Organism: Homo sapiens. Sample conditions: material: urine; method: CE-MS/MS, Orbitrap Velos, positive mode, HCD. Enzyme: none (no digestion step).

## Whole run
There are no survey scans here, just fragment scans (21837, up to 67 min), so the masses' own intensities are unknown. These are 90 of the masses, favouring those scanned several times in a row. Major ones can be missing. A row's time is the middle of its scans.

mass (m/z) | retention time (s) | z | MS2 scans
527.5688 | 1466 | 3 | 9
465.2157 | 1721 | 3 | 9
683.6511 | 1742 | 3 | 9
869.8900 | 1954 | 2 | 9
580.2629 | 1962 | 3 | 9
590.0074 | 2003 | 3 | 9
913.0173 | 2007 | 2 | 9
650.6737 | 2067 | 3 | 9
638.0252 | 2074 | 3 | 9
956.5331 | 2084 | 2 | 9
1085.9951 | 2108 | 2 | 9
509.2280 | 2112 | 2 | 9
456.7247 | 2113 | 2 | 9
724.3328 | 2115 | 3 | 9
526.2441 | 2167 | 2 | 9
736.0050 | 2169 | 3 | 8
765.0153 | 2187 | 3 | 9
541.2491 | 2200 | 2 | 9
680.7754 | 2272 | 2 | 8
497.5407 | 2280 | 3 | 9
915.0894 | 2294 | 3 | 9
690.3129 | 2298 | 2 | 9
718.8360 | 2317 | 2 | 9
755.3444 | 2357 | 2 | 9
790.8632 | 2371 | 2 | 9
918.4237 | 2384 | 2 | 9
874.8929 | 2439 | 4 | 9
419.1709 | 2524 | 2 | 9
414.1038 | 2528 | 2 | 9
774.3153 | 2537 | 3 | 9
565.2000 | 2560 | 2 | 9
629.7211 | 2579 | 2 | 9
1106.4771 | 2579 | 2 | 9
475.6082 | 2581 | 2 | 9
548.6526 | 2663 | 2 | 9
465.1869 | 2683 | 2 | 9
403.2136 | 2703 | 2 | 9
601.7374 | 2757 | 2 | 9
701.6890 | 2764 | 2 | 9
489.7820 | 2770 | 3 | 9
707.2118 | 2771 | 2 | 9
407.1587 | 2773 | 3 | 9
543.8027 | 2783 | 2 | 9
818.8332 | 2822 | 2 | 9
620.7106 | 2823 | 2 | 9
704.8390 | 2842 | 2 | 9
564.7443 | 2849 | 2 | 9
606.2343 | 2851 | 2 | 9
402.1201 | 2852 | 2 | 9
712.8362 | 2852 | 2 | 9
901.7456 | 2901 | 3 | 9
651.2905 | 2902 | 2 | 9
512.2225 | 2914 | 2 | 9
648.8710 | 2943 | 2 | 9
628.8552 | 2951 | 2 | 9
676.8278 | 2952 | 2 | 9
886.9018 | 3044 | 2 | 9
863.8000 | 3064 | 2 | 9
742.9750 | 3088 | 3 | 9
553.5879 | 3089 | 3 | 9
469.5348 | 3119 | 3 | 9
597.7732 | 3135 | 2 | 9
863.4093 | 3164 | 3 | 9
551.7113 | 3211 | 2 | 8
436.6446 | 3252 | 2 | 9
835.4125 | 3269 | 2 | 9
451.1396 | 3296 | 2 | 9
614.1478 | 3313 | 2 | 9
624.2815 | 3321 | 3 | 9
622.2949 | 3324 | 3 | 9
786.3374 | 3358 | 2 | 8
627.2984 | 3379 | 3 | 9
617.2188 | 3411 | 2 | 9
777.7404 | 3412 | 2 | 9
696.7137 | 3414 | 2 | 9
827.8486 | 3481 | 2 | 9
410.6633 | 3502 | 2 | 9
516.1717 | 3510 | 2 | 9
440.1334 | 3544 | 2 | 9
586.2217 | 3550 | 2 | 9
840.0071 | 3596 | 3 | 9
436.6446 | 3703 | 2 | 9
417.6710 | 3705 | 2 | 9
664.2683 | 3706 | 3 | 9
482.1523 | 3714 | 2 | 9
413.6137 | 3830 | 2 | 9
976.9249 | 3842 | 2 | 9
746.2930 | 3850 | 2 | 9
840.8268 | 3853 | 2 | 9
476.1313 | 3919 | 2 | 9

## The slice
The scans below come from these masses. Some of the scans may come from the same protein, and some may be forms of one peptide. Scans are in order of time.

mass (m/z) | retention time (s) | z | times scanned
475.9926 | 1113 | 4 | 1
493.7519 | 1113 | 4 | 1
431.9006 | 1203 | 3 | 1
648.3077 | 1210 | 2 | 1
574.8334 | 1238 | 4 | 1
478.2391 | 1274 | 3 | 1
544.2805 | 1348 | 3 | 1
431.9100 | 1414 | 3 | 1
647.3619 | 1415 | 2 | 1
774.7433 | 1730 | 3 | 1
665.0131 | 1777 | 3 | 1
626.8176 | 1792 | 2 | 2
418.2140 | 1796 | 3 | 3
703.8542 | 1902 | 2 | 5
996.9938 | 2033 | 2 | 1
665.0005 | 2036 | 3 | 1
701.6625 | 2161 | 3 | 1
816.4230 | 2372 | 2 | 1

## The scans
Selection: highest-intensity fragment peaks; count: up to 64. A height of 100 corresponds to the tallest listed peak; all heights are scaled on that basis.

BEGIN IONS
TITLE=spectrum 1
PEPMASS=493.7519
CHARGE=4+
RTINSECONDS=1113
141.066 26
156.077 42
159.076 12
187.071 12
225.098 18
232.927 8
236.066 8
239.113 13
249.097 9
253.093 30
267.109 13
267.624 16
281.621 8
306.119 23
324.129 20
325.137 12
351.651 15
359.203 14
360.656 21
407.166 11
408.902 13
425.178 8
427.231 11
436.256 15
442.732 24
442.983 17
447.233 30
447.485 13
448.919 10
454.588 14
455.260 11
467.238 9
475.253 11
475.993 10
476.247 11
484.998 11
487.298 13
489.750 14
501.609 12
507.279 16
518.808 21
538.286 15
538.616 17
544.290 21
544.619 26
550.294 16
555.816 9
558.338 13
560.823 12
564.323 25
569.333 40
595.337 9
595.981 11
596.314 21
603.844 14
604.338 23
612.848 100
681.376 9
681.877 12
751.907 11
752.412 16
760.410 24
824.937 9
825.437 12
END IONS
Candidate sequences:
- ADHEGTHSTKRGHAKSRP (confidence 99%)
From: Fibrinogen alpha chain (FGA, P02671)
Ion assignments: 612.848: y11^2; 569.333: y10^2; 253.093: internal-DH; 447.233: y16^4; 760.410: y14^2; 306.119: b6^2; 604.338: y11-NH3^2; 596.314: y16^3 iso1; 518.808: y9^2; 324.129: b3; 225.098: internal-HS; 752.412: y7; 507.279: y14^3; 550.294: y15^3; 603.844: y11-H2O^2; 454.588: y12^3; 359.203: y3; 239.113: internal-TH; 447.485: y16^4 iso1; 558.338: y5; 408.902: y11^3; 267.109: internal-HE; 487.298: y4; 159.076: a2; 560.823: y10-NH3^2; 187.071: b2; 825.437: y15^2 iso1; 681.877: y12^2 iso1; 476.247: y17^4 iso1; 751.907: y14-NH3^2; 595.981: y16^3; 475.993: y17^4; 824.937: y15^2; 249.097: internal-HE-H2O; 681.376: y12^2; 425.178: internal-HEGT

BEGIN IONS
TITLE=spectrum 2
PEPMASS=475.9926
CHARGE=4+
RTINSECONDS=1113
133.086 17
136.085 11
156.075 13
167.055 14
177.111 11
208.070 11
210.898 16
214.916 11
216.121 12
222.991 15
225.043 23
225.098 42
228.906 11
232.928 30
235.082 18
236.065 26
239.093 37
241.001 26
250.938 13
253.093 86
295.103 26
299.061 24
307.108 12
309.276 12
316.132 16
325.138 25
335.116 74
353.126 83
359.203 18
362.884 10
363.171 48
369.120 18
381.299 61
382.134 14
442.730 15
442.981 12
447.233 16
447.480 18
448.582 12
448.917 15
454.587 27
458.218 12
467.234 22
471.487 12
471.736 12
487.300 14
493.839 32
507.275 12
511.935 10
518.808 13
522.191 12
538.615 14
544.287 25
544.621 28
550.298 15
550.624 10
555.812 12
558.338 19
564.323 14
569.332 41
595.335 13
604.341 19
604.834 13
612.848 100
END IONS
Compared with scan 1, the neutral mass is about 71.04 Da lighter. The peaks in common include that scan's y4, y5, y9^2, y10^2, y11^2, y12^3, y14^3 and y16^4. Moved by the same mass: scan 1's b3 to 253.093 (b2 here).
Candidate sequences:
- DHEGTHSTKRGHAKSRP (confidence 99%)
From: Fibrinogen alpha chain (FGA, P02671)
Ion assignments: 612.848: y11^2; 253.093: b2; 225.098: a2; 569.332: y10^2; 454.587: y12^3; 604.341: y11-NH3^2; 558.338: y5; 359.203: y3; 447.480: y16^4 iso1; 235.082: b2-H2O; 447.233: y16^4; 487.300: y4; 382.134: b3; 518.808: y9^2; 522.191: b5-H2O; 507.275: y14^3; 471.487: precursor-H2O^4; 471.736: precursor-NH3^4

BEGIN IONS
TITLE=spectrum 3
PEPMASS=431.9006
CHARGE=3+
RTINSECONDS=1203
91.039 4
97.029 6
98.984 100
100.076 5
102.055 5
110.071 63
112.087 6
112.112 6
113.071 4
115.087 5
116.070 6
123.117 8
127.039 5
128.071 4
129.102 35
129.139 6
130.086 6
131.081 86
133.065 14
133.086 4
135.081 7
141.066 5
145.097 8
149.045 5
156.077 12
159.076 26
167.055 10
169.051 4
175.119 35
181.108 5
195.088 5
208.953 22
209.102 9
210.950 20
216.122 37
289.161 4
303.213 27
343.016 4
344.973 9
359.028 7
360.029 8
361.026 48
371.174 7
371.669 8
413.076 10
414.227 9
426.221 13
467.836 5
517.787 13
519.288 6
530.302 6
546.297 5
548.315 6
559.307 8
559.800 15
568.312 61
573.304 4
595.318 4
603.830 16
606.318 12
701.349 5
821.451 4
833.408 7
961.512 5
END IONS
Candidate sequences:
- SATGRSKSSEKR (confidence 99%)
From: Inter-alpha-trypsin inhibitor heavy chain H1 (ITIH1, P19827)
Ion assignments: 131.081: a2; 568.312: y10^2; 175.119: y1; 303.213: y2; 159.076: b2; 603.830: y11^2; 559.800: y10-NH3^2; 517.787: y9^2; 426.221: precursor-NH3^3; 606.318: y5; 559.307: y10-H2O^2; 519.288: y4; 112.087: R-NH3 immonium; 102.055: E immonium; 141.066: b2-H2O; 821.451: y7; 595.318: y11-NH3^2

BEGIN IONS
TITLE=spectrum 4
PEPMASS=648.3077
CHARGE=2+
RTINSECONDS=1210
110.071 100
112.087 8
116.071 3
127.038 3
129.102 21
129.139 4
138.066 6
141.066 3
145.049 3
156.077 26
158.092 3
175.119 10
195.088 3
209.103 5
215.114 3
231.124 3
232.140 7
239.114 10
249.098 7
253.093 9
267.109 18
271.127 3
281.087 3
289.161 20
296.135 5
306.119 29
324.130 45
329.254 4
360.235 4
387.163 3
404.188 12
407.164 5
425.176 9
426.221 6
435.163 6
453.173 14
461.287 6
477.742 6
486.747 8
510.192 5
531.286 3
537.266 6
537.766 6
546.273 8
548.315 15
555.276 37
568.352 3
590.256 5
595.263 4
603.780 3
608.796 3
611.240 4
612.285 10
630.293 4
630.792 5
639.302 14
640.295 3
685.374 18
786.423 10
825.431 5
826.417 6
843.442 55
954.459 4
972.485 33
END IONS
Candidate sequences:
- ADHEGTHSTKRG (confidence 99%)
From: Fibrinogen alpha chain (FGA, P02671)
Ion assignments: 110.071: H immonium; 843.442: y8; 324.130: b3; 555.276: y10^2; 972.485: y9; 267.109: internal-HE; 685.374: y6; 548.315: y5; 453.173: b4; 639.302: precursor-H2O^2; 786.423: y7; 239.114: internal-TH; 425.176: a4; 253.093: internal-DH; 486.747: y9^2; 546.273: y10-H2O^2; 112.087: R-NH3 immonium; 249.098: internal-HE-H2O; 232.140: y2; 435.163: b4-H2O; 477.742: y9-H2O^2; 826.417: y8-NH3; 461.287: y4; 510.192: b5; 296.135: a3; 825.431: y8-H2O; 611.240: b6; 360.235: y3; 215.114: y2-NH3; 603.780: y11-H2O^2; 531.286: y5-NH3

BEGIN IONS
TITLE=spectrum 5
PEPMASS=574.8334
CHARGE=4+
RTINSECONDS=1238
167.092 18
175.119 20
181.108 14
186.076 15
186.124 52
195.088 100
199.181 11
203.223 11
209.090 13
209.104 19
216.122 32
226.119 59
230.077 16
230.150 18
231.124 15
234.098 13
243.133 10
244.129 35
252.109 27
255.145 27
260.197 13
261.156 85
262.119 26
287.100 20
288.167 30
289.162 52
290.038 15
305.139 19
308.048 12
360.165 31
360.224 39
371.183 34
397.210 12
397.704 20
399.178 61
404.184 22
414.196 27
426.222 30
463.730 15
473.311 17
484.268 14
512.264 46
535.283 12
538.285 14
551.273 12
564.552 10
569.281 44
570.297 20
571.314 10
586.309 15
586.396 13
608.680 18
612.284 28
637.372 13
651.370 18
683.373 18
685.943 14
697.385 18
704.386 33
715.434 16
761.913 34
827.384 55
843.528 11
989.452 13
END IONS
Candidate sequences:
- HGGFLGKNDGIKTKKELIVNK (confidence 99%)
From: Adhesion G-protein coupled receptor F1 (ADGRF1, Q5T601)
Ion assignments: 195.088: b2; 261.156: y2; 399.178: b4; 512.264: b5; 569.281: b6; 360.224: y3; 244.129: y2-NH3; 371.183: a4; 252.109: b3; 262.119: internal-GGF; 287.100: internal-NDG; 397.704: b8-NH3^2; 167.092: a2; 697.385: b7; 608.680: b17^3; 473.311: y4; 715.434: y6; 463.730: b9^2; 484.268: a5; 685.943: y12^2; 234.098: b3-H2O; 586.396: y5; 397.210: b8-H2O^2; 551.273: b6-H2O; 843.528: y7

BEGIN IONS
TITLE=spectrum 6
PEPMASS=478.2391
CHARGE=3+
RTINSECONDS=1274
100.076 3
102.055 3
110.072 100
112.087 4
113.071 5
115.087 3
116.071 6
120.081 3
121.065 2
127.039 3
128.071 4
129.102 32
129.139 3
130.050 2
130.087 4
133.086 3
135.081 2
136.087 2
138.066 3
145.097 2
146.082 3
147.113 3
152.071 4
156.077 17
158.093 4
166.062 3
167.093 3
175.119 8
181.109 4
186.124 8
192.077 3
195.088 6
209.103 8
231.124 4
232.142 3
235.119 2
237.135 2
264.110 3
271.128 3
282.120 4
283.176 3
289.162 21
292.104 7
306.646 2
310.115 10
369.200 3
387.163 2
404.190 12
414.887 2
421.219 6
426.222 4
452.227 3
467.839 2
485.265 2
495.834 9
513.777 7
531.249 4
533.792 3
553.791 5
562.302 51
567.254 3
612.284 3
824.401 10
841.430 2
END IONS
Candidate sequences: unidentified

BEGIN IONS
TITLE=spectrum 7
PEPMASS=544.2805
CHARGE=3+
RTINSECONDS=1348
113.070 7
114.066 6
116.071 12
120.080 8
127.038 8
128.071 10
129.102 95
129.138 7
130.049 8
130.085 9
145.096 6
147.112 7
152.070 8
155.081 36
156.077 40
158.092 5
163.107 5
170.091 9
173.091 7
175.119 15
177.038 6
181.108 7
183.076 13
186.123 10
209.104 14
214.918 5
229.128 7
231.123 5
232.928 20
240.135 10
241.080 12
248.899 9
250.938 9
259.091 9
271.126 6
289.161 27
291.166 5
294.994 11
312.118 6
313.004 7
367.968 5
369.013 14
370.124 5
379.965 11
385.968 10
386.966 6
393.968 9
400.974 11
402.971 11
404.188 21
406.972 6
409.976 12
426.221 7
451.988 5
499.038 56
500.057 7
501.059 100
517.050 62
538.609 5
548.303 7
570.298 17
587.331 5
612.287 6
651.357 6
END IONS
Candidate sequences:
- [Gln->pyro-Glu]-QAEEEEKKKKEGKS (confidence 90%)
From: Serine protease inhibitor Kazal-type 5 (SPINK5, Q9NQ38)
Ion assignments: 155.081: a2; 183.076: b2; 548.303: y5; 312.118: b3; 651.357: y11-H2O^2; 291.166: y3; 587.331: y10-NH3^2; 538.609: precursor-NH3^3

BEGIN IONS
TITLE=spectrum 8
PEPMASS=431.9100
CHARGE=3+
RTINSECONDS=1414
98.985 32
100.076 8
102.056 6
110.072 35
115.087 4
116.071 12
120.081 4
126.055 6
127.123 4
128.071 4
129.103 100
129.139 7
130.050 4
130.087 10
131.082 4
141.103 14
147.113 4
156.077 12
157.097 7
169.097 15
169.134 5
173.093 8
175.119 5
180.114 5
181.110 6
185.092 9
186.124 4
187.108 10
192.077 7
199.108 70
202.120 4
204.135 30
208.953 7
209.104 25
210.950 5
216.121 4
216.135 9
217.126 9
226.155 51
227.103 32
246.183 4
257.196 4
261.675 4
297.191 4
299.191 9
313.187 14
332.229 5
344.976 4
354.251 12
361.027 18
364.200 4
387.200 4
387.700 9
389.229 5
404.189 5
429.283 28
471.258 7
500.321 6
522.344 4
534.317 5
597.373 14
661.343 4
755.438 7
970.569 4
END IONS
Candidate sequences:
- PEPSKSAPAPKKG (confidence 99%)
From: Histone H2B type 1-N (H2BC15, Q99877) (or a close relative)
Ion assignments: 199.108: a2; 227.103: b2; 204.135: y2; 429.283: y4; 313.187: internal-PSK; 597.373: y6; 354.251: internal-PKK; 187.108: y2-NH3; 299.191: y6^2; 755.438: y8; 471.258: internal-PSKSA; 102.056: E immonium; 500.321: y5; 534.317: y11^2; 332.229: y3; 970.569: y10; 186.124: y2-H2O; 297.191: internal-APK; 522.344: internal-PAPKK

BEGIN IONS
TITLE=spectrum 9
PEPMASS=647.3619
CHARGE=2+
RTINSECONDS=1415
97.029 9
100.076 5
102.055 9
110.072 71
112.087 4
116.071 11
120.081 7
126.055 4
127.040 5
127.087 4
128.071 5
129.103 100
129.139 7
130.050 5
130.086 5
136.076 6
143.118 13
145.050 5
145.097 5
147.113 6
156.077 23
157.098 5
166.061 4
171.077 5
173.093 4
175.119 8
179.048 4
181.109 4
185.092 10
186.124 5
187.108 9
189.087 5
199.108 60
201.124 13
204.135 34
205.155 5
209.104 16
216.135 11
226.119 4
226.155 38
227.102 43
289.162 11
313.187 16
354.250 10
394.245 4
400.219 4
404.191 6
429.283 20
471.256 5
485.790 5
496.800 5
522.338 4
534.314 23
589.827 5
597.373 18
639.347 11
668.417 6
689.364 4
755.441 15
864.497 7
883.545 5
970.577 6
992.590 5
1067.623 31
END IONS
Same neutral mass as scan 8, in a different charge state and at about the same time. Recurring here: scan 8's b2, y2, y4, y6, y8, y10 and y11^2.
Candidate sequences:
- PEPSKSAPAPKKG (confidence 99%)
From: Histone H2B type 1-N (H2BC15, Q99877) (or a close relative)
Ion assignments: 199.108: a2; 227.102: b2; 204.135: y2; 1067.623: y11; 534.314: y11^2; 429.283: y4; 597.373: y6; 313.187: internal-PSK; 755.441: y8; 354.250: internal-PKK; 187.108: y2-NH3; 102.055: E immonium; 970.577: y10; 668.417: y7; 471.256: internal-PSKSA; 186.124: y2-H2O; 883.545: y9; 485.790: y10^2; 589.827: y12-H2O^2; 522.338: internal-PAPKK; 394.245: internal-PAPK; 400.219: internal-PSKS

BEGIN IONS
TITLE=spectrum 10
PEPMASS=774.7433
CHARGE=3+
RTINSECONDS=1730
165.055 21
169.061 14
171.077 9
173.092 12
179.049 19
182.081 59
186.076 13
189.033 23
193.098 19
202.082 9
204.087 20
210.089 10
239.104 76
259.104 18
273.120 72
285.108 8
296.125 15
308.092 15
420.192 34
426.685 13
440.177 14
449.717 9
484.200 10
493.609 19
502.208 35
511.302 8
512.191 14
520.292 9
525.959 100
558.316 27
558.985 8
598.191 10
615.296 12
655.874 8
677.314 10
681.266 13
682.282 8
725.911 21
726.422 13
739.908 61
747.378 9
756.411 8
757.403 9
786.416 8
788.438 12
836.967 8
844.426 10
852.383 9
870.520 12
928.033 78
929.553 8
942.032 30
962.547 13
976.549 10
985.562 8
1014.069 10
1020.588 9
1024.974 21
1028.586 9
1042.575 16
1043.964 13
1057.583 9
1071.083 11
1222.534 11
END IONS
Candidate sequences:
- DKKREEAPSLRPAPPPISGGGY (confidence 90%)
From: Fibrinogen beta chain (FGB, P02675)
Ion assignments: 239.104: y2; 739.908: b13^2; 182.081: y1; 942.032: b17^2; 259.104: internal-SGGG; 1042.575: b20^2; 296.125: y3; 440.177: y5; 788.438: b14^2; 1071.083: b21^2; 976.549: b18-H2O^2; 1014.069: b19^2; 844.426: y9; 202.082: internal-SGG; 747.378: y8; 985.562: b18^2; 836.967: b15^2; 511.302: b4-NH3; 655.874: b11^2; 786.416: b6

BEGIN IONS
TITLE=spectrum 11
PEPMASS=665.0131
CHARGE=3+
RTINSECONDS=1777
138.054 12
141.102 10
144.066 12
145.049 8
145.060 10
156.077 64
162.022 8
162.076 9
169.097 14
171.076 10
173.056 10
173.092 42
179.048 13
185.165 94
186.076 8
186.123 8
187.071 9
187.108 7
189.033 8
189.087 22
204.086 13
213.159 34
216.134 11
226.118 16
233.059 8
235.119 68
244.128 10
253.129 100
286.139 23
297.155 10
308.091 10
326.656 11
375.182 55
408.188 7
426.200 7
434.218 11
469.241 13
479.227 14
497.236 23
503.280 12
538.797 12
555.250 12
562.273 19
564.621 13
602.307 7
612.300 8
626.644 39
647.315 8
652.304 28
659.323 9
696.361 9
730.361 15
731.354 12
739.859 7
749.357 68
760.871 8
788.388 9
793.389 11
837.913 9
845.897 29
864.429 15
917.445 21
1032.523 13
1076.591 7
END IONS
Candidate sequences:
- LVSSKPQAHGAPAPPSGSAPH (confidence 90%)
From: Pro-adrenomedullin (ADM, P35318)
Ion assignments: 253.129: y2; 185.165: a2; 235.119: y2-H2O; 749.357: y8; 156.077: y1; 375.182: y8^2; 213.159: b2; 652.304: y7; 497.236: internal-PPSGSA; 917.445: y10; 562.273: internal-PQAHGA; 226.118: internal-PQ; 169.097: internal-AP; 538.797: b11^2; 555.250: y6; 503.280: b10^2; 216.134: internal-SK; 326.656: y7^2; 141.102: internal-AP-CO; 297.155: internal-PQA; 145.060: internal-SG; 187.108: internal-VS; 1076.591: b11; 739.859: y16^2; 426.200: internal-PPSGS

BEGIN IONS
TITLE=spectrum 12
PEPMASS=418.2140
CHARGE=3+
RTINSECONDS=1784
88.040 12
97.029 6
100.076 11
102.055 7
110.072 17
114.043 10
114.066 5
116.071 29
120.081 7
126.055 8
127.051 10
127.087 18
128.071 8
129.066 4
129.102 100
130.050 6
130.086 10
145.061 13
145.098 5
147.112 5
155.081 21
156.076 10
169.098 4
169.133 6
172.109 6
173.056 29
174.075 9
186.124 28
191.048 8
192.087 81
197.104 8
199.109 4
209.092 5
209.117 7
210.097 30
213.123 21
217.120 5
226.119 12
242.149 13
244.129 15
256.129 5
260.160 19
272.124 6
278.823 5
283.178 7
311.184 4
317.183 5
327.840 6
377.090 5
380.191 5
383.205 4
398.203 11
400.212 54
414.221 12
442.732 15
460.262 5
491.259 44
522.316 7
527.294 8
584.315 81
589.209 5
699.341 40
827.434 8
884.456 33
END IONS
Candidate sequences:
- DGVPGKDGPRGPT (confidence 99%)
From: Collagen alpha-1(III) chain (COL3A1, P02461)
Ion assignments: 584.315: y6; 491.259: y10^2; 699.341: y7; 884.456: y9; 173.056: b2; 244.129: a3; 442.732: y9^2; 145.061: a2; 88.040: a1; 414.221: y8^2; 398.203: internal-PGKD; 827.434: y8; 527.294: y5; 283.178: internal-PGK; 102.055: y1-H2O; 327.840: y10^3; 272.124: b3; 256.129: y3-H2O; 217.120: y2; 311.184: internal-GPR; 199.109: y2-H2O

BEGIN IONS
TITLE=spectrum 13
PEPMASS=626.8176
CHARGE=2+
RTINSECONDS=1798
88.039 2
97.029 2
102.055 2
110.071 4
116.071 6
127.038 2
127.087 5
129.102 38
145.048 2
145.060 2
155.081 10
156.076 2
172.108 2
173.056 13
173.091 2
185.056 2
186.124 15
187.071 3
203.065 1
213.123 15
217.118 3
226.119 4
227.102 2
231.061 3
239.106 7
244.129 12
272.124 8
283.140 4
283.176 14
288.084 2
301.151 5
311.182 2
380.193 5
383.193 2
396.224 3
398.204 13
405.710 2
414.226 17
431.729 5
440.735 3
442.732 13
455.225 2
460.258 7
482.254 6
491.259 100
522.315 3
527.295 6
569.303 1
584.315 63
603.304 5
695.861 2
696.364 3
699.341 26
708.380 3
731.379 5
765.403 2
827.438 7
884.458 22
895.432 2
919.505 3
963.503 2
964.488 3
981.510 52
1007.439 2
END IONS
The same neutral mass as scan 12, at another charge and at about the same time. The peaks in common include that scan's y5, y6, y7, y8, y8^2, y9, y9^2 and y10^2.
Candidate sequences:
- DGVPGKDGPRGPT (confidence 99%)
From: Collagen alpha-1(III) chain (COL3A1, P02461)
Ion assignments: 491.259: y10^2; 584.315: y6; 981.510: y10; 699.341: y7; 884.458: y9; 414.226: y8^2; 186.124: internal-GK; 283.176: internal-PGK; 398.204: internal-PGKD; 173.056: b2; 442.732: y9^2; 244.129: a3; 155.081: internal-PG; 272.124: b3; 827.438: y8; 482.254: y10-H2O^2; 527.295: y5; 301.151: internal-GKD; 127.087: internal-PG-CO; 964.488: y10-NH3; 217.118: y2; 405.710: y8-NH3^2; 963.503: y10-H2O; 455.225: internal-PGKDG; 145.060: a2; 88.039: a1; 102.055: y1-H2O; 311.182: internal-GPR; 569.303: y12^2

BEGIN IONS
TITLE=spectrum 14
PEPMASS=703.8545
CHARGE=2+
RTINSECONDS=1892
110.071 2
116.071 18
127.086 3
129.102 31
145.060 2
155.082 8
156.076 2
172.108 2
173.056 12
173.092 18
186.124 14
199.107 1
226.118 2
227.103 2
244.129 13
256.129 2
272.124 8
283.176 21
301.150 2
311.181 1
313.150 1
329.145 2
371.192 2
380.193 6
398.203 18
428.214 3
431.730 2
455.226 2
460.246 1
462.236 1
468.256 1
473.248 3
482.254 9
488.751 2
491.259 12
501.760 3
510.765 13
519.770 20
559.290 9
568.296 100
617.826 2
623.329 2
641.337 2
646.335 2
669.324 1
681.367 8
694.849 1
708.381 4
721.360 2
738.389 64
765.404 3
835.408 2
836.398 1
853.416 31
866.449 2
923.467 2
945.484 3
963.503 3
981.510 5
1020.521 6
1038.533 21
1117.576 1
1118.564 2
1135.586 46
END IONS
Against scan 13, the neutral mass is about 154.07 Da heavier. The peaks in common include that scan's b2 and b3. Shifted by that mass: that scan's y2 to 371.192 (y4 here), y5 to 681.367 (y7 here), y6 to 738.389 (y8 here), y7 to 853.416 (y9 here), y8 to 981.510 (y10 here).
Candidate sequences:
- DGVPGKDGPRGPTGP (confidence 99%)
From: Collagen alpha-1(III) chain (COL3A1, P02461)
Ion assignments: 568.296: y12^2; 738.389: y8; 1135.586: y12; 853.416: y9; 1038.533: y11; 283.176: internal-PGK; 519.770: y11^2; 116.071: y1; 173.092: y2; 398.203: internal-PGKD; 186.124: internal-GK; 244.129: a3; 510.765: y11-H2O^2; 491.259: y10^2; 173.056: b2; 482.254: y10-H2O^2; 559.290: y12-H2O^2; 681.367: y7; 272.124: b3; 155.082: y2-H2O; 1020.521: y11-H2O; 981.510: y10; 428.214: y5; 963.503: y10-H2O; 455.226: internal-PGKDG; 256.129: y3-H2O; 617.826: y13^2; 1118.564: y12-NH3; 301.150: internal-GKD; 371.192: y4; 145.060: a2; 721.360: y8-NH3; 835.408: y9-H2O; 836.398: y9-NH3; 199.107: internal-PT; 669.324: b7; 1117.576: y12-H2O; 694.849: precursor-H2O^2; 311.181: internal-GPR; 313.150: internal-GPTG

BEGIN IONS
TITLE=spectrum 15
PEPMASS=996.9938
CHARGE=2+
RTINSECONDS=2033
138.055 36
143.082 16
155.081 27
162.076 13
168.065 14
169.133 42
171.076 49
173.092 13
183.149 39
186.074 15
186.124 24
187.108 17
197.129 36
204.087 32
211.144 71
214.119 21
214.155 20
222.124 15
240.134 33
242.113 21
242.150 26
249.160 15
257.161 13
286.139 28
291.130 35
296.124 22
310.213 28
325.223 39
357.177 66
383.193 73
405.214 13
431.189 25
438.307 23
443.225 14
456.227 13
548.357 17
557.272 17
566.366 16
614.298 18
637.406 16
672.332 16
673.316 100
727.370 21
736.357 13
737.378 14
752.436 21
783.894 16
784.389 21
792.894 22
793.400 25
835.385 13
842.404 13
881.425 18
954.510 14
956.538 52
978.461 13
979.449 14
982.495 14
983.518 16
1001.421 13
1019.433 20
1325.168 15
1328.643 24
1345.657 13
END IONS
Candidate sequences:
- IPVKQADSGSSEEKQLYN (confidence 99%)
From: Osteopontin (SPP1, P10451)
Ion assignments: 211.144: b2; 183.149: a2; 325.223: internal-PVK; 310.213: b3; 793.400: b15^2 iso1; 1328.643: b13; 438.307: b4; 792.894: b15^2; 296.124: y2; 784.389: b15-NH3^2; 752.436: b7; 548.357: b5-H2O; 983.518: b10; 566.366: b5; 783.894: b15-H2O^2; 637.406: b6; 443.225: internal-KQAD; 405.214: internal-QLY; 842.404: y15^2

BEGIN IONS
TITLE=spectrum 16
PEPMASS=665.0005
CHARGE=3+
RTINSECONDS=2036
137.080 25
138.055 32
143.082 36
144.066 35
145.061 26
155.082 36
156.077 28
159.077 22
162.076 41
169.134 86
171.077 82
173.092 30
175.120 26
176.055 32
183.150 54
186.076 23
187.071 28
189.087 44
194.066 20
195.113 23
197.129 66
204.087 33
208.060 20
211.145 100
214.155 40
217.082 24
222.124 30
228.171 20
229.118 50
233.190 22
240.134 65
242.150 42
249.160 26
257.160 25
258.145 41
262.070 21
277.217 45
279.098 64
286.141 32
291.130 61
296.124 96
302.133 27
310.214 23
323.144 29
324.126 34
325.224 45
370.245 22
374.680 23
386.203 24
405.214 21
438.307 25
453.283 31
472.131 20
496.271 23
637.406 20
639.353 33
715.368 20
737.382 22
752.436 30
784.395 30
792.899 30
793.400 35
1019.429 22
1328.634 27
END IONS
The same neutral mass as scan 15, in a different charge state and at about the same time. Recurring here: that scan's b2, b3, b4, b6, b7, b13, b15^2 and y2.
Candidate sequences:
- IPVKQADSGSSEEKQLYN (confidence 90%)
From: Osteopontin (SPP1, P10451)
Ion assignments: 211.145: b2; 296.124: y2; 279.098: y2-NH3; 183.150: a2; 325.224: internal-PVK; 793.400: b15^2 iso1; 639.353: internal-PVKQAD; 453.283: internal-PVKQ; 792.899: b15^2; 752.436: b7; 1328.634: b13; 438.307: b4; 386.203: internal-EKQ; 310.214: b3; 370.245: internal-KQL; 405.214: internal-QLY; 637.406: b6

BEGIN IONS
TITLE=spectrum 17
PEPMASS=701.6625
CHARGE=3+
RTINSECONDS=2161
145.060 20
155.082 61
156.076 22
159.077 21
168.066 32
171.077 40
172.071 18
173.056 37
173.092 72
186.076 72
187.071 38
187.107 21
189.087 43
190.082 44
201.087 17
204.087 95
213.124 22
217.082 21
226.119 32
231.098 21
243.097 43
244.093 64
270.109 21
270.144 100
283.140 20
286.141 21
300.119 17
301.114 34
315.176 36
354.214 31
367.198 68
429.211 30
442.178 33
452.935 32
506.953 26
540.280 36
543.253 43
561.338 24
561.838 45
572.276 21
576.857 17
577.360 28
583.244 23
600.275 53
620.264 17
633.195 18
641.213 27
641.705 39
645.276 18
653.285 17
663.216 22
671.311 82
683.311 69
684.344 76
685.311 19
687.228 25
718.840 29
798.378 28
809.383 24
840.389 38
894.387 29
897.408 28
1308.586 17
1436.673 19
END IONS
Candidate sequences:
- DGQPGAKGEPGDAGAKGDAGPPGP (confidence 90%)
From: Collagen alpha-1(I) chain (COL1A1, P02452)
Ion assignments: 270.144: y3; 173.092: y2; 367.198: y4; 155.082: y2-H2O; 840.389: b9; 173.056: b2; 301.114: b3; 718.840: b16^2; 145.060: a2; 1436.673: b16; 1308.586: b15

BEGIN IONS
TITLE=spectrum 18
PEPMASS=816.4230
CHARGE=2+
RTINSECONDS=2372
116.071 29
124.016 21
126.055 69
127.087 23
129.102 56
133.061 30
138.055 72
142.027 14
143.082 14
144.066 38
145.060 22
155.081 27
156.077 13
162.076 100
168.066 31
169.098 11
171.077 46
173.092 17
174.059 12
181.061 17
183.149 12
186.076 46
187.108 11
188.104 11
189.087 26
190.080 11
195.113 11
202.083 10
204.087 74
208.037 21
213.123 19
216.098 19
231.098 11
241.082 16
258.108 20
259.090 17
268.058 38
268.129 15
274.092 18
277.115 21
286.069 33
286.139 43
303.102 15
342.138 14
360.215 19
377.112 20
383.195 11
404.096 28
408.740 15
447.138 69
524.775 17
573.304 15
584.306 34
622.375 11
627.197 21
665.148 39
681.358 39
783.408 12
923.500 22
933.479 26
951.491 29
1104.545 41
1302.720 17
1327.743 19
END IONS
Candidate sequences:
- EEAPSLRPAPPPISGGG (confidence 99%)
From: Fibrinogen beta chain (FGB, P02675)
Ion assignments: 681.358: y8; 584.306: y7; 133.061: y2; 951.491: b9; 933.479: b9-H2O; 923.500: a9; 277.115: y4; 524.775: b10^2; 1302.720: y14; 259.090: b2; 241.082: b2-H2O; 573.304: b11^2; 783.408: b7; 231.098: a2; 190.080: y3

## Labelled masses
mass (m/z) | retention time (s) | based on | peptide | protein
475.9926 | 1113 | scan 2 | DHEGTHSTKRGHAKSRP | FGA
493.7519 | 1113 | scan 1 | ADHEGTHSTKRGHAKSRP | FGA
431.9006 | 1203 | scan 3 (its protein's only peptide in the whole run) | SATGRSKSSEKR | ITIH1 (rests on one peptide)
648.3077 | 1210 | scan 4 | ADHEGTHSTKRG | FGA
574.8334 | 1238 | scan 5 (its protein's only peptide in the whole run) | HGGFLGKNDGIKTKKELIVNK | ADGRF1 (rests on one peptide)
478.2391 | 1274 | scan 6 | unknown | -
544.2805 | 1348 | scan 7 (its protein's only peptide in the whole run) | [Gln->pyro-Glu]-QAEEEEKKKKEGKS | SPINK5 (rests on one peptide)
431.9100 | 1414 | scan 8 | PEPSKSAPAPKKG | H2BC15 (or a close relative)
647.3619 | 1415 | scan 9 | PEPSKSAPAPKKG | H2BC15 (or a close relative)
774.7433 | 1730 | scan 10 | DKKREEAPSLRPAPPPISGGGY | FGB
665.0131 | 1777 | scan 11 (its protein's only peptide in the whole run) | LVSSKPQAHGAPAPPSGSAPH | ADM (rests on one peptide)
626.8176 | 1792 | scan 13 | DGVPGKDGPRGPT | COL3A1
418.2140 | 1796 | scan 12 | DGVPGKDGPRGPT | COL3A1
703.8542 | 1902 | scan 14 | DGVPGKDGPRGPTGP | COL3A1
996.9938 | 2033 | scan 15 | IPVKQADSGSSEEKQLYN | SPP1
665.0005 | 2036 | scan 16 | IPVKQADSGSSEEKQLYN | SPP1
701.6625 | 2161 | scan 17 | DGQPGAKGEPGDAGAKGDAGPPGP | COL1A1
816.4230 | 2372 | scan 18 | EEAPSLRPAPPPISGGG | FGB

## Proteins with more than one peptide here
- Scans 1, 2 and 4: 3 peptides of Fibrinogen alpha chain (FGA, P02671). These scans cover residues 611-628 of its 866 residues.
- Scans 10 and 18: 2 peptides of Fibrinogen beta chain (FGB, P02675). These scans cover residues 50-71 of its 491 residues.
- Scans 12, 13 and 14: 2 peptides of Collagen alpha-1(III) chain (COL3A1, P02461). These scans cover residues 752-766 of its 1466 residues.